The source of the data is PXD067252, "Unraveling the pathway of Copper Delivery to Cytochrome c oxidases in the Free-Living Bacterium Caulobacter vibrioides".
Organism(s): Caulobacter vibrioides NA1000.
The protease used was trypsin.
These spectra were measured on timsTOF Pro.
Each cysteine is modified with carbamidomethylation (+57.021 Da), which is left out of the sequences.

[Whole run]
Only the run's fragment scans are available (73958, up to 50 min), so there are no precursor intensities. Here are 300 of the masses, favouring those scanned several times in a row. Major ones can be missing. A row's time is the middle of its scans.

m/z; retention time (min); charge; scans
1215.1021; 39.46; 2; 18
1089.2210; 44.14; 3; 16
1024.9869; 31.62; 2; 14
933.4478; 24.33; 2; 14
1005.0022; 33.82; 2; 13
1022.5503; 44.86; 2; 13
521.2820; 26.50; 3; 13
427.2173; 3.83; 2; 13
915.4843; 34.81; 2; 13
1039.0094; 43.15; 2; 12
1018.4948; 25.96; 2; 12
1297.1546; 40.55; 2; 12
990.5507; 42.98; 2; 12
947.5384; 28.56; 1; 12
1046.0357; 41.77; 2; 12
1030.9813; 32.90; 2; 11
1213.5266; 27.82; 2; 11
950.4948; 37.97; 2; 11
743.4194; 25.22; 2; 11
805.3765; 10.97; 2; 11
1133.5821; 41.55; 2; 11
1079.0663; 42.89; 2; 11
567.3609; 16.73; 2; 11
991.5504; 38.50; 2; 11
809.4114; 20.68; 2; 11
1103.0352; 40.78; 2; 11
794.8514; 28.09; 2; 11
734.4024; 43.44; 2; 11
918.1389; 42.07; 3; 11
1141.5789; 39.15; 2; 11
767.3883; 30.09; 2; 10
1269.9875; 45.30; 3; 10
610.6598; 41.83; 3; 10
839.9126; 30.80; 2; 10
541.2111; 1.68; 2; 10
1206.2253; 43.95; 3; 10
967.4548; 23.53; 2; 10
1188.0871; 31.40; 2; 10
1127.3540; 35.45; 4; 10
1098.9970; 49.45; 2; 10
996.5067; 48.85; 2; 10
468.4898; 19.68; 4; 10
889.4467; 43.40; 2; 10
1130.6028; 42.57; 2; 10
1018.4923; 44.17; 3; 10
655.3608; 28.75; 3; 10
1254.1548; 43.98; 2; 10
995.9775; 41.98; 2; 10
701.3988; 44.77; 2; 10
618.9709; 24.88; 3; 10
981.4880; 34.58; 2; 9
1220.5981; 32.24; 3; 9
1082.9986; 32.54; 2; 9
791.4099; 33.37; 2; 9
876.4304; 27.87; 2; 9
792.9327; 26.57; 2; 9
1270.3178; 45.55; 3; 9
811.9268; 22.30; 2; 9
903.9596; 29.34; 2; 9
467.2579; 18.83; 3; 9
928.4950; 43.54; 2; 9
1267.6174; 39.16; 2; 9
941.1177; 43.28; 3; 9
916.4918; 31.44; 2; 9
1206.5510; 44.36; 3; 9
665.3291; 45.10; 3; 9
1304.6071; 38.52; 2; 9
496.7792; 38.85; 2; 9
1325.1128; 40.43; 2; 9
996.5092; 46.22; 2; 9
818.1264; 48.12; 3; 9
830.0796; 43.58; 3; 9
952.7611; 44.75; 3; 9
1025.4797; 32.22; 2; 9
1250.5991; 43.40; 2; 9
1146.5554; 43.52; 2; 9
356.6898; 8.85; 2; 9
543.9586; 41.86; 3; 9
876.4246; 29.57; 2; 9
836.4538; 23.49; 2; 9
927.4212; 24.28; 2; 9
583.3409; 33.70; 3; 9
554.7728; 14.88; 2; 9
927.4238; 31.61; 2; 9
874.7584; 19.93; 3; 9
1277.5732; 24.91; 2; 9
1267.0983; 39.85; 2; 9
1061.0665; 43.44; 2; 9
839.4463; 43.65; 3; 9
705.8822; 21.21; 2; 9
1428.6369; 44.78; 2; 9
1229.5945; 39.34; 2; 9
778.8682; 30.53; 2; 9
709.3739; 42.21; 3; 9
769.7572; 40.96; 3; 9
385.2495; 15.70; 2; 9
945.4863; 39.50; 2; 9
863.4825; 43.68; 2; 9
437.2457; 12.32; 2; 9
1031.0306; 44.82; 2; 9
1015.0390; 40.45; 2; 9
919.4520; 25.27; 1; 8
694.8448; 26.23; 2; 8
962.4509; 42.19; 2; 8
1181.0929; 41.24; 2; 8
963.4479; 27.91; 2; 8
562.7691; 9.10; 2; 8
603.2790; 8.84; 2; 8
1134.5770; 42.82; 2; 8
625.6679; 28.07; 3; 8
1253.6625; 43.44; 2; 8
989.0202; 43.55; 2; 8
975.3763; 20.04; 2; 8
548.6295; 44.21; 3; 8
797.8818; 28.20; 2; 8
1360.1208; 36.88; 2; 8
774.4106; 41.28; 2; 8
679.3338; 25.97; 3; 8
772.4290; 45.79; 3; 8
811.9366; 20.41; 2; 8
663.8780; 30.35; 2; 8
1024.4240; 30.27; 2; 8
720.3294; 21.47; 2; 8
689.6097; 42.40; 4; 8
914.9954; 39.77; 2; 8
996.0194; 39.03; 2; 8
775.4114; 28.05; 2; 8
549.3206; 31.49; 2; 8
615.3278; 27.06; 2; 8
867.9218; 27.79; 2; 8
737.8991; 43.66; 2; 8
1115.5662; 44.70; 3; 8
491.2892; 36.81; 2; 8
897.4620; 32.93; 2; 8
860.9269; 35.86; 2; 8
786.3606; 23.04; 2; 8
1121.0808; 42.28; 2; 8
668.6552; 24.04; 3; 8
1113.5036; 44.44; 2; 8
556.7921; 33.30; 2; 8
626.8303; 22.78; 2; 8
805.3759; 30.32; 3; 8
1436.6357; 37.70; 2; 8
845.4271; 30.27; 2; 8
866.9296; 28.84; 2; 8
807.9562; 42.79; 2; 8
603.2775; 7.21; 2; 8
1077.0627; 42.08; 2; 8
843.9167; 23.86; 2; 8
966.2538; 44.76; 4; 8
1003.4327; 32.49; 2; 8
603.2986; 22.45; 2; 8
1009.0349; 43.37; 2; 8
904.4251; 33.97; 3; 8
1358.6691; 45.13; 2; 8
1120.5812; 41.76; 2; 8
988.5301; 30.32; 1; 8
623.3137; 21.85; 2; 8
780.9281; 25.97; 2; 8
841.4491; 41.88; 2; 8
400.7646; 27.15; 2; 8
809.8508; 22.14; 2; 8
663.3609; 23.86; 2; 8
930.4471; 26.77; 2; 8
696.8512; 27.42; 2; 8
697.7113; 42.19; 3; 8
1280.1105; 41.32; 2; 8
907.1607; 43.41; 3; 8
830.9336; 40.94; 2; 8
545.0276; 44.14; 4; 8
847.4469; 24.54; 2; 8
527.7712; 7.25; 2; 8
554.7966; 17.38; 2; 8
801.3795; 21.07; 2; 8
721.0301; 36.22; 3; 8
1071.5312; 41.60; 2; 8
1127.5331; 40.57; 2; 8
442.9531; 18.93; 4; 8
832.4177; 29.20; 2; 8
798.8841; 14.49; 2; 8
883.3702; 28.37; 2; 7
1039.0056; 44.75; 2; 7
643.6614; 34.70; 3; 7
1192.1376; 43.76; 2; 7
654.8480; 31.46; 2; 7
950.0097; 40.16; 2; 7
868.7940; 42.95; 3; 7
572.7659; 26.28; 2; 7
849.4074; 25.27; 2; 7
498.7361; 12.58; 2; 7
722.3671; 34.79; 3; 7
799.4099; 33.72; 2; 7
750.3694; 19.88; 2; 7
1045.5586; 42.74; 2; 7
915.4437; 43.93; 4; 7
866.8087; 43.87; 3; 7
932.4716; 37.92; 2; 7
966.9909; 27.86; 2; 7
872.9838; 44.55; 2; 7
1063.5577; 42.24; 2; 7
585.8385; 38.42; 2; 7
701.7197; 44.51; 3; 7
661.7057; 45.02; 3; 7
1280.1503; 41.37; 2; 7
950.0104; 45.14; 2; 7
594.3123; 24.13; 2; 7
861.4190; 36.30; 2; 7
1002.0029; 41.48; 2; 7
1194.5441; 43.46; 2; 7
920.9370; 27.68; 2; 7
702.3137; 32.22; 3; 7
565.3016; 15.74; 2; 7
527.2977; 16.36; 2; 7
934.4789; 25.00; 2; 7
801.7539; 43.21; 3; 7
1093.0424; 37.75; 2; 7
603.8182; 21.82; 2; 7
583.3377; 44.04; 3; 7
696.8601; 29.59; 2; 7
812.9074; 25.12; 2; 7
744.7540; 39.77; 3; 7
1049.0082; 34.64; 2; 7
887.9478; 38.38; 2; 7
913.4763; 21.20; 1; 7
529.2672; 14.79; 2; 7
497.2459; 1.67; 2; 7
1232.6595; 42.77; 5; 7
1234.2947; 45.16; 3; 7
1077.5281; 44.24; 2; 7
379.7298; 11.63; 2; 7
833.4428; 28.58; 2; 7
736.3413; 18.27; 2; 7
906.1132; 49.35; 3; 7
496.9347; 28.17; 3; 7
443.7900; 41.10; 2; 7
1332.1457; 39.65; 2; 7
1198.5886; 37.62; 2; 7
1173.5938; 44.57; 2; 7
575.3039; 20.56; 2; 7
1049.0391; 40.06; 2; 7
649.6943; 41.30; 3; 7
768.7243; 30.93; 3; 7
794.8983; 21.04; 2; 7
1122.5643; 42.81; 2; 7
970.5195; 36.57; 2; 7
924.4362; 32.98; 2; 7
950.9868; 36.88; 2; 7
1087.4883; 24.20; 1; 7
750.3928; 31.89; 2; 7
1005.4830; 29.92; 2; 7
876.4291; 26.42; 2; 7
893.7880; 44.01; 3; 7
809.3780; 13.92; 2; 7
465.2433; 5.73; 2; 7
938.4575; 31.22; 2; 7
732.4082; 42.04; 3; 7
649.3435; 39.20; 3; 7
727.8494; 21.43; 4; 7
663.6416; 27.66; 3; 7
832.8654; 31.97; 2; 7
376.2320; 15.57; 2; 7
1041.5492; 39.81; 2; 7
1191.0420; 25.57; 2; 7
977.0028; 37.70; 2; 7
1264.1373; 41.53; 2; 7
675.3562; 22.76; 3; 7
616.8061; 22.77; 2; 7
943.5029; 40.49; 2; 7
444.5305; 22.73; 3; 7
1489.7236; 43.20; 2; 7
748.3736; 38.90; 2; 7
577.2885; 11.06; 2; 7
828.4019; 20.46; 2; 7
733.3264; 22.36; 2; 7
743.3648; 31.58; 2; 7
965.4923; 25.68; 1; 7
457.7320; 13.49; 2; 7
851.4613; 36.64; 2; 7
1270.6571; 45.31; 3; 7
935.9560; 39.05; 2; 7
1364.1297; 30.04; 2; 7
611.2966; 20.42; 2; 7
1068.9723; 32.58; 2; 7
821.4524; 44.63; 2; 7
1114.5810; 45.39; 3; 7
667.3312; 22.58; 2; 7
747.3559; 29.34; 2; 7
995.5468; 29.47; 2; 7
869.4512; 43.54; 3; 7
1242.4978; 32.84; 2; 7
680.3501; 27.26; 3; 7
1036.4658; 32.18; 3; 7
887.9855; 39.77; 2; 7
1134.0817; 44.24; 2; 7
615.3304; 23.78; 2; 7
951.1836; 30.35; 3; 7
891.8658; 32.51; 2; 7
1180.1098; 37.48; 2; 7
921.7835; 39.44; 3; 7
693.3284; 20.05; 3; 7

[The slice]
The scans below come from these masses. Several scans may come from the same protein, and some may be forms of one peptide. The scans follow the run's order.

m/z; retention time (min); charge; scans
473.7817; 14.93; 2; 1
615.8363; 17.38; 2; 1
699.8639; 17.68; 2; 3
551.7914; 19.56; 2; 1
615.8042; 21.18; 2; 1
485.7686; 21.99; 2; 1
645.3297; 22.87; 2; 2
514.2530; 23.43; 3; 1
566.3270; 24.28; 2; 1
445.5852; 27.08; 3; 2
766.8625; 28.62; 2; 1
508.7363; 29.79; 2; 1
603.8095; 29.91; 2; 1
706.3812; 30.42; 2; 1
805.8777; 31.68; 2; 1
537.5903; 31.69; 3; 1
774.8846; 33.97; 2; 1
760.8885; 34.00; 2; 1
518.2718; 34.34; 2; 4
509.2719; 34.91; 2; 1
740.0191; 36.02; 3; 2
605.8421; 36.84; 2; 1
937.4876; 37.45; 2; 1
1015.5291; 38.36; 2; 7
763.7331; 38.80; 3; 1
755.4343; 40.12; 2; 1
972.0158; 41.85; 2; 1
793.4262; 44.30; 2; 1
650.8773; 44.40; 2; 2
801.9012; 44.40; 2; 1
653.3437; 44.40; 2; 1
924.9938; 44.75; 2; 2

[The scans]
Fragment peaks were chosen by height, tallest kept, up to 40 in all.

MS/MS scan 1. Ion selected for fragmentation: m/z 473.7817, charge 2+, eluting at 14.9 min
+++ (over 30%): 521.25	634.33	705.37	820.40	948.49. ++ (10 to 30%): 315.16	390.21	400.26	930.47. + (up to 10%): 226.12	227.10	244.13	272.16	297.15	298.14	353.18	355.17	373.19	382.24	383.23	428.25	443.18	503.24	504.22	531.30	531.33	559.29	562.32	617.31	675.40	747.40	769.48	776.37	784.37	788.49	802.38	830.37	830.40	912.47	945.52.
Peptide: SAIIATDKK (90%)
Identified fragments:
- 272.16: b3
- 562.32: y5
- 675.40: y6
- 788.49: y7
Probably co-isolated: KDAIMGTGR [z=2] - b2 244.13, b3 315.16, y4 390.21, b4 428.25, y5 521.25, b5 559.29, y6 634.33, y7 705.37, y8 820.40

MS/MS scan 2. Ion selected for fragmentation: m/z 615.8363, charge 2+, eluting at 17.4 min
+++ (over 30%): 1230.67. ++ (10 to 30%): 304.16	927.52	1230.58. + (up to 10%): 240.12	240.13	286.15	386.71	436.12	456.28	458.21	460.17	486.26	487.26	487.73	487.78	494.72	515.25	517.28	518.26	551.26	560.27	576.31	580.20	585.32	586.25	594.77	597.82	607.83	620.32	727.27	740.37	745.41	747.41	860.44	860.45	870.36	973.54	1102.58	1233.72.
Peptide: KELDKVVDER (99%)
Identified fragments:
- 240.13: b2-H2O
- 286.15: y2-H2O
- 304.16: y2
- 486.26: b4
- 518.26: y4
- 745.41: y6
- 860.45: y7
- 927.52: b8
- 973.54: y8
- 1102.58: y9
- 1230.67: precursor

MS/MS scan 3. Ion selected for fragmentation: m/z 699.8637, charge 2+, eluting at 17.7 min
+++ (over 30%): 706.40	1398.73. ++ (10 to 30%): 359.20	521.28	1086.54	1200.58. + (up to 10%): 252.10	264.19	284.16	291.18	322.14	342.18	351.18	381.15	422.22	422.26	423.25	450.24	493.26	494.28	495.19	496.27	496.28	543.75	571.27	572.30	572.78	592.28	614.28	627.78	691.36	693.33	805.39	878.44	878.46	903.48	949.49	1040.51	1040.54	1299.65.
Peptide: VVGGHAGDPLHPSR (99%)
Identified fragments:
- 342.18: y3-NH3
- 351.18: VGGH internal
- 359.20: y3
- 381.15: HAGD internal
- 450.24: b5
- 496.27: y4
- 521.28: b6
- 572.30: y11 2+
- 592.28: y12-NH3 2+
- 691.36: precursor-NH3 2+
- 693.33: b8
- 706.40: y6
- 878.44: y8
- 903.48: b10
- 949.49: y9
- 1040.54: b11
- 1086.54: y10
- 1200.58: y12
- 1299.65: y13
- 1398.73: precursor

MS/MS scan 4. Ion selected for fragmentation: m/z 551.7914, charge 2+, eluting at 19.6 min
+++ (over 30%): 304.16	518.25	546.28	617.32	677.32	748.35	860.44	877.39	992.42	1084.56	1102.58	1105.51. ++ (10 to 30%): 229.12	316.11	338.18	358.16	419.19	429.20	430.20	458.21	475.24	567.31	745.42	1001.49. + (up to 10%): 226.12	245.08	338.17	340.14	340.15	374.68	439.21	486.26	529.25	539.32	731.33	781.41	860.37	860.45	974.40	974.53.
Against scan 2, this peptide measures about 128.09 Da lighter. Shared peaks include scan 2's y2, y4, y6 and y7.
Peptide: ELDKVVDER (99%)
Identified fragments:
- 304.16: y2
- 340.15: b3-H2O
- 358.16: b3
- 419.19: y3
- 486.26: b4
- 518.25: y4
- 567.31: b5-H2O
- 617.32: y5
- 745.42: y6
- 781.41: b7-H2O
- 860.45: y7
- 1102.58: precursor

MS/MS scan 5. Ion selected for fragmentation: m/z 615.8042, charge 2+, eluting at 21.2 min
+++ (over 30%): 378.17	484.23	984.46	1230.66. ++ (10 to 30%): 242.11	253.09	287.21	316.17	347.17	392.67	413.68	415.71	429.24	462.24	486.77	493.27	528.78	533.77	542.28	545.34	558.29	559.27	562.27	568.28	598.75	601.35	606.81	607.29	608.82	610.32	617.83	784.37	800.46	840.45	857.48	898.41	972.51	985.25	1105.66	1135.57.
Peptide: FVSLYHHDGR (99%)
Identified fragments:
- 316.17: b3-H2O
- 347.17: y3
- 392.67: y6 2+
- 484.23: y4
- 533.77: y9-NH3 2+
- 542.28: y9 2+
- 607.29: precursor-NH3 2+
- 610.32: b5
- 984.46: y8

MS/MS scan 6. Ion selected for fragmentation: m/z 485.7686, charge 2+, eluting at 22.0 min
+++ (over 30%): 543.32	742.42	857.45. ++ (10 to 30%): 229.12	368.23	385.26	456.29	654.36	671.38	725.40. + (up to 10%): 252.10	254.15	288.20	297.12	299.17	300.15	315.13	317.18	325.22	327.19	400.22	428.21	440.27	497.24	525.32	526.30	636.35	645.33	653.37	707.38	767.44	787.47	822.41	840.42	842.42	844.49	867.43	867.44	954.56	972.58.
Peptide: LDAQSAPLR (99%)
Identified fragments:
- 229.12: b2
- 288.20: y2
- 300.15: b3
- 327.19: y6-H2O 2+
- 368.23: y3-NH3
- 385.26: y3
- 400.22: a4
- 428.21: b4
- 456.29: y4
- 497.24: b5-H2O
- 525.32: y5-H2O
- 526.30: y5-NH3
- 543.32: y5
- 653.37: y6-H2O
- 654.36: y6-NH3
- 671.38: y6
- 725.40: y7-NH3
- 742.42: y7
- 840.42: y8-NH3
- 857.45: y8

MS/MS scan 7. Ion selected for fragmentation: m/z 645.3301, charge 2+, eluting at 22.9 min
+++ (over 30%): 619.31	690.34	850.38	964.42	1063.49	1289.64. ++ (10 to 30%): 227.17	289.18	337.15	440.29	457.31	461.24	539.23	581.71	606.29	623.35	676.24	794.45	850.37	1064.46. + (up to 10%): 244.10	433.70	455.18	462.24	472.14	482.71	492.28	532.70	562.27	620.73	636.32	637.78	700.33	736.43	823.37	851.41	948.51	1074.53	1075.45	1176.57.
Peptide: ILVNCAGTGN[Deamidated]AAK (98%)
Identified fragments:
- 227.17: b2
- 289.18: y3
- 440.29: b4
- 461.24: y5
- 482.71: y10 2+
- 562.27: y6
- 619.31: y7
- 636.32: precursor-H2O 2+
- 690.34: y8
- 850.37: y9
- 964.42: y10
- 1063.49: y11
- 1176.57: y12

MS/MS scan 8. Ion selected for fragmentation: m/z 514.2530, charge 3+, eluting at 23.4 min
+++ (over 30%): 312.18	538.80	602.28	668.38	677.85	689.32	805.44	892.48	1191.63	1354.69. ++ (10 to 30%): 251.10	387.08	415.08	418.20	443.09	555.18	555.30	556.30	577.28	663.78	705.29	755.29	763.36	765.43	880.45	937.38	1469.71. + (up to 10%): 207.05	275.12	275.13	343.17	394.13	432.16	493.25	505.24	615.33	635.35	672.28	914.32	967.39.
Peptide: ADYDALSHIKDHR (99%)
Identified fragments:
- 312.18: y2
- 394.13: DYD internal
- 538.80: y9 2+
- 555.30: y4
- 668.38: y5
- 677.85: y11 2+
- 805.44: y6
- 892.48: y7
- 1191.63: y10
- 1354.69: y11
- 1469.71: y12

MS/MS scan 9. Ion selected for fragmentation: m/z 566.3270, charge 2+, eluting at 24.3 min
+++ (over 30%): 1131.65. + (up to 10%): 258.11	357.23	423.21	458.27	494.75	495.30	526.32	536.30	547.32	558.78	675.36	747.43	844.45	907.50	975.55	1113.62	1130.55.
Peptide: RVESITASLR (90%)
Identified fragments:
- 357.23: a3
- 547.32: y5
- 747.43: y7
- 844.45: b8
- 975.55: y9
- 1131.65: precursor

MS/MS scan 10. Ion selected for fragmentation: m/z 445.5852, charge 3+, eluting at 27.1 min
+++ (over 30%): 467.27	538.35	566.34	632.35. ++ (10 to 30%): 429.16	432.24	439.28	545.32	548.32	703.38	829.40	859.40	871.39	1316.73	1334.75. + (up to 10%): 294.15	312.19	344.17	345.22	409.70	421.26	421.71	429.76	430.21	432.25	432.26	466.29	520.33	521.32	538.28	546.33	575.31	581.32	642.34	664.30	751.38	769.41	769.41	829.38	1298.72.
Peptide: RPGVGVHSLAWR (90%)
Identified fragments:
- 294.15: b3-NH3
- 344.17: y2-NH3
- 432.24: y3
- 439.28: a5
- 467.27: b5
- 538.35: a6
- 545.32: y4
- 566.34: b6
- 632.35: y5
- 769.41: y6
- 1334.75: precursor

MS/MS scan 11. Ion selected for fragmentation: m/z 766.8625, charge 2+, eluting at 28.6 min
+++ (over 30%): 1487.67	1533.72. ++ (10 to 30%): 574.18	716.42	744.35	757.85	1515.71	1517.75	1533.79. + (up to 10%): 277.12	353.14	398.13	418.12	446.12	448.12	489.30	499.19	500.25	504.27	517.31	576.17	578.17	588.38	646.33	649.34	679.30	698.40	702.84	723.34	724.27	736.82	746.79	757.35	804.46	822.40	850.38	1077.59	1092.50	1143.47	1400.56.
Peptide: SPGQAQLM[Oxidation]EAIDEK (60%); anything else (40%)
Identified fragments:
- 353.14: b4-NH3
- 504.27: y4
- 757.85: precursor-H2O 2+

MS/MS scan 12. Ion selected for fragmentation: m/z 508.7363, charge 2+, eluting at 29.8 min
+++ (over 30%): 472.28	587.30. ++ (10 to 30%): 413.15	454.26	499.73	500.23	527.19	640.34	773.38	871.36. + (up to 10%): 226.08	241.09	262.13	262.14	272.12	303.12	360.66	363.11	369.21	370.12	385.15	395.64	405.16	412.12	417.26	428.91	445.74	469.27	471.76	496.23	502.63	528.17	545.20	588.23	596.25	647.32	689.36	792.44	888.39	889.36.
Peptide: QDWDPIDK (99%)
Identified fragments:
- 226.08: b2-H2O
- 262.14: y2
- 413.15: b3-NH3
- 454.26: y4-H2O
- 472.28: y4
- 499.73: precursor-H2O 2+
- 500.23: precursor-NH3 2+
- 527.19: b4-H2O
- 528.17: b4-NH3
- 545.20: b4
- 587.30: y5
- 773.38: y6
- 888.39: y7

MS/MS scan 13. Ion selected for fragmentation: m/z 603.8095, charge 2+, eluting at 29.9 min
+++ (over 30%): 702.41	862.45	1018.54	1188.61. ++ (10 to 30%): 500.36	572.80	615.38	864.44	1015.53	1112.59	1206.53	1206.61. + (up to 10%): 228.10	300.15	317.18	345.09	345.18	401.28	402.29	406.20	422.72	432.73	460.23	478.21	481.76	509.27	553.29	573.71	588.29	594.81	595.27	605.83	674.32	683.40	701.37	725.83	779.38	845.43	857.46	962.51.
Peptide: TSGVCSDVLIR (99%)
Identified fragments:
- 228.10: b3-H2O
- 345.18: b4
- 401.28: y3
- 422.72: y7-H2O 2+
- 500.36: y4
- 553.29: y10 2+
- 594.81: precursor-H2O 2+
- 615.38: y5
- 702.41: y6
- 845.43: y7-NH3
- 862.45: y7
- 1018.54: y9
- 1206.61: precursor

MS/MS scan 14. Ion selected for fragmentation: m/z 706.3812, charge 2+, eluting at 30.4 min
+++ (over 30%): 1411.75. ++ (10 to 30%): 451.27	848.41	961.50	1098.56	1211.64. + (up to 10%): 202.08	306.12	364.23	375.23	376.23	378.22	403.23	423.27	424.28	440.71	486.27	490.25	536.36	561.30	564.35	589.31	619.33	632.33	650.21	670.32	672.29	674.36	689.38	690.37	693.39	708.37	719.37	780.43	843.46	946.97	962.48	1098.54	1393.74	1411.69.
Peptide: TVLHLESAADISR (99%)
Identified fragments:
- 364.23: LHL internal
- 375.23: y3
- 423.27: a4
- 451.27: b4
- 490.25: y4
- 536.36: a5
- 561.30: y5
- 564.35: b5
- 619.33: b12 2+
- 632.33: y6
- 693.39: b6
- 719.37: y7
- 780.43: b7
- 848.41: y8
- 961.50: y9
- 1098.56: y10
- 1211.64: y11
- 1411.75: precursor

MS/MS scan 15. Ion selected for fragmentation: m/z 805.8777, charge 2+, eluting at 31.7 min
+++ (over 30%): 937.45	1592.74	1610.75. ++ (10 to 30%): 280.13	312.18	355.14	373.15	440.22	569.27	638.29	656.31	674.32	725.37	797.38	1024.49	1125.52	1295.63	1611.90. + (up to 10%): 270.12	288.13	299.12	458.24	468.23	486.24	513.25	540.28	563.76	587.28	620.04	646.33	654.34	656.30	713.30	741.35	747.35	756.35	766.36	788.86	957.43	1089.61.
Peptide: EWGLTSPDANIDHR (99%)
Identified fragments:
- 288.13: a2
- 312.18: y2
- 355.14: b3-H2O
- 373.15: b3
- 458.24: a4
- 468.23: b4-H2O
- 486.24: b4
- 569.27: b5-H2O
- 587.28: b5
- 654.34: y5
- 656.31: b6-H2O
- 674.32: b6
- 725.37: y6
- 741.35: y13 2+
- 797.38: precursor-NH3 2+
- 937.45: y8
- 957.43: b9
- 1024.49: y9
- 1125.52: y10
- 1295.63: y12
- 1610.75: precursor

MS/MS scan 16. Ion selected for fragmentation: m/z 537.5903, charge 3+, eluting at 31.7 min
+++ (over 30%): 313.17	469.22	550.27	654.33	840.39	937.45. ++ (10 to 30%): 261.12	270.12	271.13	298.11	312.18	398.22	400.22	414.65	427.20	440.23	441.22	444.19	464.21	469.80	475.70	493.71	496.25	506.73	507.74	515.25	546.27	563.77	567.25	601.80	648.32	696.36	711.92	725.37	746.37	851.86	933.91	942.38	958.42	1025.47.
The same neutral mass as scan 15, at another charge and at about the same time. The peaks in common include scan 15's y2, y5, y6 and y8.
Peptide: EWGLTSPDANIDHR (99%)
Identified fragments:
- 298.11: b2-H2O
- 312.18: y2
- 427.20: y3
- 469.22: y8 2+
- 648.32: y12 2+
- 654.33: y5
- 725.37: y6
- 840.39: y7
- 937.45: y8

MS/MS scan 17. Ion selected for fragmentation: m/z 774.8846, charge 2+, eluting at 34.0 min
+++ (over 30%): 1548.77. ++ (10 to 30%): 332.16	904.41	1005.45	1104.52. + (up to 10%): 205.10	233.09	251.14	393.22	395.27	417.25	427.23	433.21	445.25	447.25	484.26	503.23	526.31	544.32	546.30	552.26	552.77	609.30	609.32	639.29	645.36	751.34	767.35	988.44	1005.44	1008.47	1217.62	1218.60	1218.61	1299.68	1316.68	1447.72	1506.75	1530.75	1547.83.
Peptide: TMVIVTHQMDFAR (99%)
Identified fragments:
- 205.10: a2
- 233.09: b2
- 332.16: b3
- 393.22: y3
- 417.25: a4
- 427.23: b4-H2O
- 445.25: b4
- 503.23: y8 2+
- 526.31: b5-H2O
- 544.32: b5
- 552.77: y9 2+
- 609.30: y10 2+
- 639.29: y5
- 645.36: b6
- 767.35: y6
- 904.41: y7
- 988.44: y8-NH3
- 1005.45: y8
- 1104.52: y9
- 1217.62: y10
- 1316.68: y11
- 1447.72: y12
- 1548.77: precursor

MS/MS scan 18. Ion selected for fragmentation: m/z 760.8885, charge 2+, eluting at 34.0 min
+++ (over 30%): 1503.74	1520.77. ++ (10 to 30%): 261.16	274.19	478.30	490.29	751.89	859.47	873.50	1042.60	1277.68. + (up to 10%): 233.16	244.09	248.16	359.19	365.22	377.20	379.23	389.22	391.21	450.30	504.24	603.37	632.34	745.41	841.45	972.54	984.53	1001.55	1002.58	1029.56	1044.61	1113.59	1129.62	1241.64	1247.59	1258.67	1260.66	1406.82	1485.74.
Peptide: QDTFGLNLKDDVR (99%)
Identified fragments:
- 244.09: b2
- 274.19: y2
- 504.24: y4
- 632.34: y5
- 745.41: y6
- 751.89: precursor-H2O 2+
- 841.45: y7-H2O
- 859.47: y7
- 972.54: y8
- 1029.56: y9
- 1247.59: b11
- 1260.66: y11-NH3
- 1277.68: y11
- 1520.77: precursor

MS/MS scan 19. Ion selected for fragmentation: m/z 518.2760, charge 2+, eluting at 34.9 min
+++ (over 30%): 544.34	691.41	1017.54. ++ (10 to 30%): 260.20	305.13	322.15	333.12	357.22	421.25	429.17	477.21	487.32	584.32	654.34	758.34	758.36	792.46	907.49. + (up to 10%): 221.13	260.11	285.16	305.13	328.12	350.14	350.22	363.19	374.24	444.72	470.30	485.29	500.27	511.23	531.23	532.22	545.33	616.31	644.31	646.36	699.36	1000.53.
Against scan 18, this peptide measures about 485.23 Da lighter. Shifted by that mass: scan 18's y6 to 260.20 (y2 here), y7 to 374.24 (y3 here), y8 to 487.32 (y4 here), y9 to 544.34 (y5 here), y11 to 792.46 (y7 here).
Peptide: QDTFGLNLK (99%)
Identified fragments:
- 260.20: y2
- 328.12: b3-NH3
- 357.22: y3-NH3
- 374.24: y3
- 470.30: y4-NH3
- 487.32: y4
- 544.34: y5
- 644.31: b6-H2O
- 691.41: y6
- 758.34: b7-H2O
- 792.46: y7
- 907.49: y8

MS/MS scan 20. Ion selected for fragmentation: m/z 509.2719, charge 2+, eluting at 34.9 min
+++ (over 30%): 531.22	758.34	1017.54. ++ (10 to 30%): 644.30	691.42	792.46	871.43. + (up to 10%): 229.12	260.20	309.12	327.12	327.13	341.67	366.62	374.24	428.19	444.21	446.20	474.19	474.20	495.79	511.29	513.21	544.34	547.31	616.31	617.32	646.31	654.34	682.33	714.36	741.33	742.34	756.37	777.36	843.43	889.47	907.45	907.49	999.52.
Relative to scan 19, the neutral mass is about 18.01 Da lighter. The peaks in common include scan 19's y2, y3, y5, y6 and y7. Moved by the same mass: scan 19's y8 to 889.47.
Peptide: QD[Dehydrated]TFGLNLK (80%); anything else (20%)
Identified fragments:
- 260.20: y2
- 309.12: b3-H2O
- 327.13: b3
- 374.24: y3
- 446.20: a4
- 474.20: b4
- 513.21: b5-H2O
- 531.22: b5
- 544.34: y5
- 616.31: a6
- 644.30: b6
- 691.42: y6
- 741.33: b7-NH3
- 758.34: b7
- 792.46: y7
- 843.43: a8
- 871.43: b8
- 889.47: y8
- 1017.54: precursor

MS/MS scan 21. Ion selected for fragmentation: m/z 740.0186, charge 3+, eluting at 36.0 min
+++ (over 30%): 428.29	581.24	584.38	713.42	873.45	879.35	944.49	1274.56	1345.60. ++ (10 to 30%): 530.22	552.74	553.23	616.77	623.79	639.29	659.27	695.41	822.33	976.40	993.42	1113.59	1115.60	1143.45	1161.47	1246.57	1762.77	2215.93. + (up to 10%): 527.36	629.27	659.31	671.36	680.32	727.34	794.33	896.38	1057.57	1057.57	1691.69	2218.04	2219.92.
Peptide: MNHFEYGPQGLACEGVPLAK (99%)
Identified fragments:
- 428.29: y4
- 527.36: y5
- 530.22: b4
- 552.74: b9 2+
- 581.24: b10 2+
- 584.38: y6
- 629.27: b11-NH3 2+
- 659.27: b5
- 695.41: y7-H2O
- 713.42: y7
- 794.33: a6
- 822.33: b6
- 873.45: y8
- 879.35: b7
- 944.49: y9
- 976.40: b8
- 1057.57: y10
- 1143.45: b10-H2O
- 1161.47: b10
- 1246.57: a11
- 1274.56: b11
- 1345.60: b12
- 1691.69: b15
- 2218.04: precursor

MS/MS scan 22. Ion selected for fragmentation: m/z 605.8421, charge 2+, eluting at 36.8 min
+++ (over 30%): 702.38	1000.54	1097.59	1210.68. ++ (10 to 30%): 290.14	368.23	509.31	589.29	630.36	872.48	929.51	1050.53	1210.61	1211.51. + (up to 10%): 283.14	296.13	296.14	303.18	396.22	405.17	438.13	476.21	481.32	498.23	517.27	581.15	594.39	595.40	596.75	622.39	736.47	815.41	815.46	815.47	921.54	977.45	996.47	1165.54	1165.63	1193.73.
Peptide: LPAGGLLIADDR (99%)
Identified fragments:
- 290.14: y2
- 368.23: a5
- 396.22: b5
- 405.17: y3
- 476.21: y4
- 481.32: a6
- 509.31: b6
- 589.29: y5
- 622.39: b7
- 702.38: y6
- 815.47: y7
- 872.48: y8
- 921.54: b10
- 929.51: y9
- 1000.54: y10
- 1097.59: y11
- 1210.68: precursor

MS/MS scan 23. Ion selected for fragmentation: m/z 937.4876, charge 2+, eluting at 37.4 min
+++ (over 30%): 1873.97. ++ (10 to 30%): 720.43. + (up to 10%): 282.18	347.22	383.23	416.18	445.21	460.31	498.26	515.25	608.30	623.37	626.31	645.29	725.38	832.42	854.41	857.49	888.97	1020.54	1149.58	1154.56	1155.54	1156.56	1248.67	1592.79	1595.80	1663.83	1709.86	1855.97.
Peptide: no reliable match

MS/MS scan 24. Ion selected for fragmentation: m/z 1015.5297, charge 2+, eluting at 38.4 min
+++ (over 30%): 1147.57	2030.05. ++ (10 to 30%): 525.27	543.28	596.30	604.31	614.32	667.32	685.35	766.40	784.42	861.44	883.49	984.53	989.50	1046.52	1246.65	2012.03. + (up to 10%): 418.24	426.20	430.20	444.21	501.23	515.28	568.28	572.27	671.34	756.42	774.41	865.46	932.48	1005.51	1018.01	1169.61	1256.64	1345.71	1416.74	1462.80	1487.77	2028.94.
Peptide: LDNTVAAVVTGGASGLGEATAR (99%)
Identified fragments:
- 418.24: y4
- 426.20: b4-H2O
- 430.20: DNTV internal
- 444.21: b4
- 515.28: a5
- 525.27: b5-H2O
- 543.28: b5
- 596.30: b6-H2O
- 604.31: y6
- 614.32: b6
- 685.35: b7
- 756.42: a8
- 766.40: b8-H2O
- 774.41: y8
- 784.42: b8
- 861.44: y9
- 883.49: b9
- 932.48: y10
- 984.53: b10
- 989.50: y11
- 1046.52: y12
- 1147.57: y13
- 1169.61: b13
- 1246.65: y14
- 1256.64: b14
- 1345.71: y15
- 1416.74: y16
- 1487.77: y17
- 2030.05: precursor

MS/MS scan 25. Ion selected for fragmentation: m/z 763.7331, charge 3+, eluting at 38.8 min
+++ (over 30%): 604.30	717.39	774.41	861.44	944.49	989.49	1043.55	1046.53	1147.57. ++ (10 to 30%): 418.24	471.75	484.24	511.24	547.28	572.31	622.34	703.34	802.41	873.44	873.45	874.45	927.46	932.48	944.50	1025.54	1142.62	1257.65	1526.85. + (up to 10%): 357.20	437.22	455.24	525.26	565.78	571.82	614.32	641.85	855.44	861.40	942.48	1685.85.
Relative to scan 24, the neutral mass is about 259.13 Da heavier. The peaks in common include scan 24's y4, y6, y8, y9, y10, y11, y12 and y13. Moved by the same mass: scan 24's b4 to 703.34 (b6 here), b5 to 802.41 (b7 here), b6 to 873.45 (b8 here), b7 to 944.49 (b9 here), b8 to 1043.55 (b10 here).
Peptide: MKLDNTVAAVVTGGASGLGEATAR (99%)
Identified fragments:
- 418.24: y4
- 437.22: b8 2+
- 547.28: y5
- 571.82: b11 2+
- 604.30: y6
- 622.34: b12 2+
- 641.85: b13-H2O 2+
- 703.34: b6
- 717.39: y7
- 774.41: y8
- 802.41: b7
- 855.44: b8-H2O
- 861.44: y9
- 873.45: b8
- 927.46: b9-NH3
- 932.48: y10
- 944.49: b9
- 989.49: y11
- 1025.54: b10-H2O
- 1043.55: b10
- 1046.53: y12
- 1142.62: b11
- 1147.57: y13

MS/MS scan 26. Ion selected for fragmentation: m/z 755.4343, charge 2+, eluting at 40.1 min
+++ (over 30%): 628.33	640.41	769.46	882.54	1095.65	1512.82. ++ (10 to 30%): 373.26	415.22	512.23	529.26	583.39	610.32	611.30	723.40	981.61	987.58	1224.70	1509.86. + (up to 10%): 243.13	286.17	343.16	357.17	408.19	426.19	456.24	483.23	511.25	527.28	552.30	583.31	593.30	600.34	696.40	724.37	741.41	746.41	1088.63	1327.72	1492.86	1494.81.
Peptide: TALENVIEGPIVVR (99%)
Identified fragments:
- 243.13: LE internal
- 286.17: b3
- 357.17: LEN internal
- 373.26: y3
- 415.22: b4
- 456.24: LENV internal
- 511.25: b5-H2O
- 512.23: b5-NH3
- 529.26: b5
- 583.39: y5
- 600.34: a6
- 610.32: b6-H2O
- 611.30: b6-NH3
- 628.33: b6
- 640.41: y6
- 696.40: y13-NH3 2+
- 723.40: b7-H2O
- 741.41: b7
- 769.46: y7
- 882.54: y8
- 981.61: y9
- 1095.65: y10
- 1224.70: y11
- 1509.86: precursor

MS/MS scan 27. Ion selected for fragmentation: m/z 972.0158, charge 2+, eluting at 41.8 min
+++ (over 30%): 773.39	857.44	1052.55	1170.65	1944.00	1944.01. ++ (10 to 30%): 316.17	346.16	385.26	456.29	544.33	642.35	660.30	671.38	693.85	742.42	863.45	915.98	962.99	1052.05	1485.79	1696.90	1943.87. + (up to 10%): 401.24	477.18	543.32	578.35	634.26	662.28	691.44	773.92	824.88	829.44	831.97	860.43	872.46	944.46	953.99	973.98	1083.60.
Compared with scan 6, this peptide measures about 972.49 Da heavier. Recurring here: scan 6's y3, y4, y5, y6, y7 and y8.
Peptide: LAMAASDISLLDAQSAPLR (99%)
Identified fragments:
- 316.17: b3
- 385.26: y3
- 456.29: y4
- 543.32: y5
- 660.30: b7
- 671.38: y6
- 742.42: y7
- 773.39: b8
- 857.44: y8
- 860.43: b9
- 962.99: precursor-H2O 2+
- 1083.60: y10
- 1170.65: y11
- 1485.79: y14

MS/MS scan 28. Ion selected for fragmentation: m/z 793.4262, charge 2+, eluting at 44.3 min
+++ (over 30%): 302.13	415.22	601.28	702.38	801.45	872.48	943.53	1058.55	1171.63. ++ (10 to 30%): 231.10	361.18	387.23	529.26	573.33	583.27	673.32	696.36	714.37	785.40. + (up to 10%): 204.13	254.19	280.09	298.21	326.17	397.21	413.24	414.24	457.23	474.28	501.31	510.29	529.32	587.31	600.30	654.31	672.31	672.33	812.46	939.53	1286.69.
Peptide: TEAILDAAVEVIGER (99%)
Identified fragments:
- 231.10: b2
- 302.13: b3
- 361.18: y3
- 397.21: b4-H2O
- 413.24: AILD internal
- 415.22: b4
- 510.29: b5-H2O
- 573.33: y5
- 696.36: b7-H2O
- 702.38: y6
- 714.37: b7
- 785.40: b8
- 801.45: y7
- 872.48: y8
- 943.53: y9
- 1058.55: y10
- 1171.63: y11

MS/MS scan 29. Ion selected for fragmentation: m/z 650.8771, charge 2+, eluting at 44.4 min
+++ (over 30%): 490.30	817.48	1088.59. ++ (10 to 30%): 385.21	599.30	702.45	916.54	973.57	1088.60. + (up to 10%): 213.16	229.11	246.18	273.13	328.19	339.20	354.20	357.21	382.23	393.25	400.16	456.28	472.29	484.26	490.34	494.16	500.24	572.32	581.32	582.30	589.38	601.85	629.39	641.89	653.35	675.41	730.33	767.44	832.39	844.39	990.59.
Peptide: VLDGVDLVPFVK (99%)
Identified fragments:
- 246.18: y2
- 328.19: b3
- 357.21: a4
- 385.21: b4
- 393.25: y3
- 472.29: y4-H2O
- 490.30: y4
- 589.38: y5
- 599.30: b6
- 702.45: y6
- 817.48: y7
- 916.54: y8
- 973.57: y9
- 1088.60: y10

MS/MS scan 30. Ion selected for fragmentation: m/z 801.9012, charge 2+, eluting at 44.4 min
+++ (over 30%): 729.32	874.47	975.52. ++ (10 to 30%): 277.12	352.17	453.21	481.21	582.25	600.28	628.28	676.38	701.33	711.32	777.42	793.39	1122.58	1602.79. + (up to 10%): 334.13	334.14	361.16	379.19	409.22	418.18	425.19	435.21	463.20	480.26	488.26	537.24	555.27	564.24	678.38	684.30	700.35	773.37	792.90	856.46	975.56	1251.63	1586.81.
Peptide: FGFEFTPTPVAFSR (99%)
Identified fragments:
- 277.12: FE internal
- 334.14: GFE internal
- 352.17: b3
- 409.22: y3
- 453.21: a4
- 463.20: b4-H2O
- 480.26: y4
- 481.21: b4
- 488.26: y9 2+
- 600.28: a5
- 628.28: b5
- 676.38: y6
- 701.33: a6
- 711.32: b6-H2O
- 729.32: b6
- 777.42: y7
- 792.90: precursor-H2O 2+
- 793.39: precursor-NH3 2+
- 874.47: y8
- 975.52: y9
- 1122.58: y10
- 1251.63: y11
- 1602.79: precursor

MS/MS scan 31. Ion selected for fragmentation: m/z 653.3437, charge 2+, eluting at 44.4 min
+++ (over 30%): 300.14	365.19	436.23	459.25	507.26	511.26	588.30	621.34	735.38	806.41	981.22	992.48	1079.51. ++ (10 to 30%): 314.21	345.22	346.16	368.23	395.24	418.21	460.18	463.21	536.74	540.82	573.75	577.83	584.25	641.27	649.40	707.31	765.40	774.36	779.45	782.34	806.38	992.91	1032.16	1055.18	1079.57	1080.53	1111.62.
Peptide: ILSWADIAASMK (99%)
Identified fragments:
- 314.21: b3
- 365.19: y3
- 418.21: y4-H2O
- 436.23: y4
- 460.18: SWAD internal
- 507.26: y5
- 588.30: y11-NH3 2+
- 735.38: y7
- 806.41: y8
- 992.48: y9
- 1079.51: y10

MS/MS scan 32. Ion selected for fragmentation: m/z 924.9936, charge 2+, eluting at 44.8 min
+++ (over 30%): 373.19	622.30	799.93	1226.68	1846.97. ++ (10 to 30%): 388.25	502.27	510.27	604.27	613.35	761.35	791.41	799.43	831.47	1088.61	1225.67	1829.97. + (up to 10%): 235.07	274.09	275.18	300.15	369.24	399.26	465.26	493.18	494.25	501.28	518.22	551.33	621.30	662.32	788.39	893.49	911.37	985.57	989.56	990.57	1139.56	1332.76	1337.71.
Peptide: DALAM[Oxidation]SGVVDPLIAYAVK (90%)
Identified fragments:
- 300.15: b3
- 518.22: b5
- 551.33: y5
- 761.35: b8
- 989.56: y9
- 990.57: y9 isotope

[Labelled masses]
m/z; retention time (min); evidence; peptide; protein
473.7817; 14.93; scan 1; SAIIATDKK; Myo-inositol-hexaphosphate 3-phosphohydrolase (A0A0H3C7P7)
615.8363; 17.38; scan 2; KELDKVVDER; mopJ
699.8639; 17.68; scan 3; VVGGHAGDPLHPSR; Arylsulfatase family protein (A0A0H3C7G1)
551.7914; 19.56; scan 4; ELDKVVDER; mopJ
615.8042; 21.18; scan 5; FVSLYHHDGR; Uncharacterized protein (A0A0H3CAG7)
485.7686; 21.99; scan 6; LDAQSAPLR; LGB of Bos taurus, a contaminant
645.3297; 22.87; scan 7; ILVNCAGTGN[Deamidated]AAK; 3-hydroxyacyl CoA dehydrogenase (A0A0H3C4J0)
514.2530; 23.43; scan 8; ADYDALSHIKDHR; Arylsulfatase family protein (A0A0H3C7G1)
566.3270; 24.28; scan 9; RVESITASLR; TetR-family transcriptional regulator (A0A0H3CE71)
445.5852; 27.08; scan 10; RPGVGVHSLAWR; mopJ
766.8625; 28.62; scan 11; SPGQAQLM[Oxidation]EAIDEK (uncertain); PhoH-like protein (A0A0H3C9V0), if the peptide is right
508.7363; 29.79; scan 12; QDWDPIDK; Arylsulfatase family protein (A0A0H3C7G1)
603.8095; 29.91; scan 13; TSGVCSDVLIR; DUF1287 domain-containing protein (A0A0H3C837)
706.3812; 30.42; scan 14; TVLHLESAADISR; Uncharacterized protein (A0A0H3CAG7)
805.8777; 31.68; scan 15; EWGLTSPDANIDHR; DUF1287 domain-containing protein (A0A0H3C837)
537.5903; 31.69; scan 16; EWGLTSPDANIDHR; DUF1287 domain-containing protein (A0A0H3C837)
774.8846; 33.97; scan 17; TMVIVTHQMDFAR; Cystine transport ATP-binding protein (A0A0H3C7I6)
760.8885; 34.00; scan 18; QDTFGLNLKDDVR; LptC-related lipopolysaccharide assembly protein (A0A0H3CE40)
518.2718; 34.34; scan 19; QDTFGLNLK; LptC-related lipopolysaccharide assembly protein (A0A0H3CE40)
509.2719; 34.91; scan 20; QD[Dehydrated]TFGLNLK (uncertain); LptC-related lipopolysaccharide assembly protein (A0A0H3CE40), if the peptide is right
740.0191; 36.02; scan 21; MNHFEYGPQGLACEGVPLAK; lysA
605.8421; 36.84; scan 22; LPAGGLLIADDR; Myo-inositol-hexaphosphate 3-phosphohydrolase (A0A0H3C7P7)
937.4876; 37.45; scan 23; not assigned; -
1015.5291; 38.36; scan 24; LDNTVAAVVTGGASGLGEATAR; 3-hydroxyacyl CoA dehydrogenase (A0A0H3C4J0)
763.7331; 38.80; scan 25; MKLDNTVAAVVTGGASGLGEATAR; 3-hydroxyacyl CoA dehydrogenase (A0A0H3C4J0)
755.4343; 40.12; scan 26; TALENVIEGPIVVR; Cystine transport ATP-binding protein (A0A0H3C7I6)
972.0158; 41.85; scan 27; LAMAASDISLLDAQSAPLR; LGB of Bos taurus, a contaminant
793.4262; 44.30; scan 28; TEAILDAAVEVIGER; TetR-family transcriptional regulator (A0A0H3CE71)
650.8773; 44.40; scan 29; VLDGVDLVPFVK; Arylsulfatase family protein (A0A0H3C7G1)
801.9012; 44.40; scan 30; FGFEFTPTPVAFSR; Arylsulfatase family protein (A0A0H3C7G1)
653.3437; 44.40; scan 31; ILSWADIAASMK; Myo-inositol-hexaphosphate 3-phosphohydrolase (A0A0H3C7P7)
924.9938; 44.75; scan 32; DALAM[Oxidation]SGVVDPLIAYAVK; lysA

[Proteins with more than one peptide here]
- Scans 1, 22 and 31: 3 peptides of Myo-inositol-hexaphosphate 3-phosphohydrolase (CCNA_01353, A0A0H3C7P7). These scans cover residues 304-315, 323-334 and 383-391 of its 675 residues.
- Scans 2, 4 and 10: 3 peptides of PAS-family motility and cell cycle regulatory protein MopJ (mopJ, A0A0H3C6X2). These scans cover residues 100-121 of its 165 residues.
- Scans 3, 8, 12, 29 and 30: 5 peptides of Arylsulfatase family protein (CCNA_01230, A0A0H3C7G1). These scans cover residues 131-158, 241-248, 310-322 and 432-443 of its 551 residues.
- Scans 5 and 14: 2 peptides of Uncharacterized protein (CCNA_02363, A0A0H3CAG7). These scans cover residues 17-26 and 46-58 of its 109 residues.
- Scans 6 and 27: 2 peptides of Beta-lactoglobulin (LGB, P02754, Bos taurus), a common contaminant. These scans cover residues 38-56 of its 178 residues.
- Scans 7, 24 and 25: 3 peptides of 3-hydroxyacyl CoA dehydrogenase (CCNA_00123, A0A0H3C4J0). These scans cover residues 1-24 and 81-93 of its 260 residues.
- Scans 9 and 28: 2 peptides of TetR-family transcriptional regulator (CCNA_03832, A0A0H3CE71). These scans cover residues 13-27 and 65-74 of its 202 residues.
- Scans 13, 15 and 16: 2 peptides of DUF1287 domain-containing protein (CCNA_01443, A0A0H3C837). These scans cover residues 67-77 and 107-120 of its 210 residues.
- Scans 17 and 26: 2 peptides of Cystine transport ATP-binding protein (CCNA_01506, A0A0H3C7I6). These scans cover residues 95-108 and 190-202 of its 246 residues.
- Scans 18 and 19: 2 peptides of LptC-related lipopolysaccharide assembly protein (CCNA_03716, A0A0H3CE40). These scans cover residues 143-155 of its 220 residues. Scan 20 may belong here too.
- Scans 21 and 32: 2 peptides of Diaminopimelate decarboxylase (lysA, A0A0H3C9G7). These scans cover residues 1-20 and 46-63 of its 421 residues.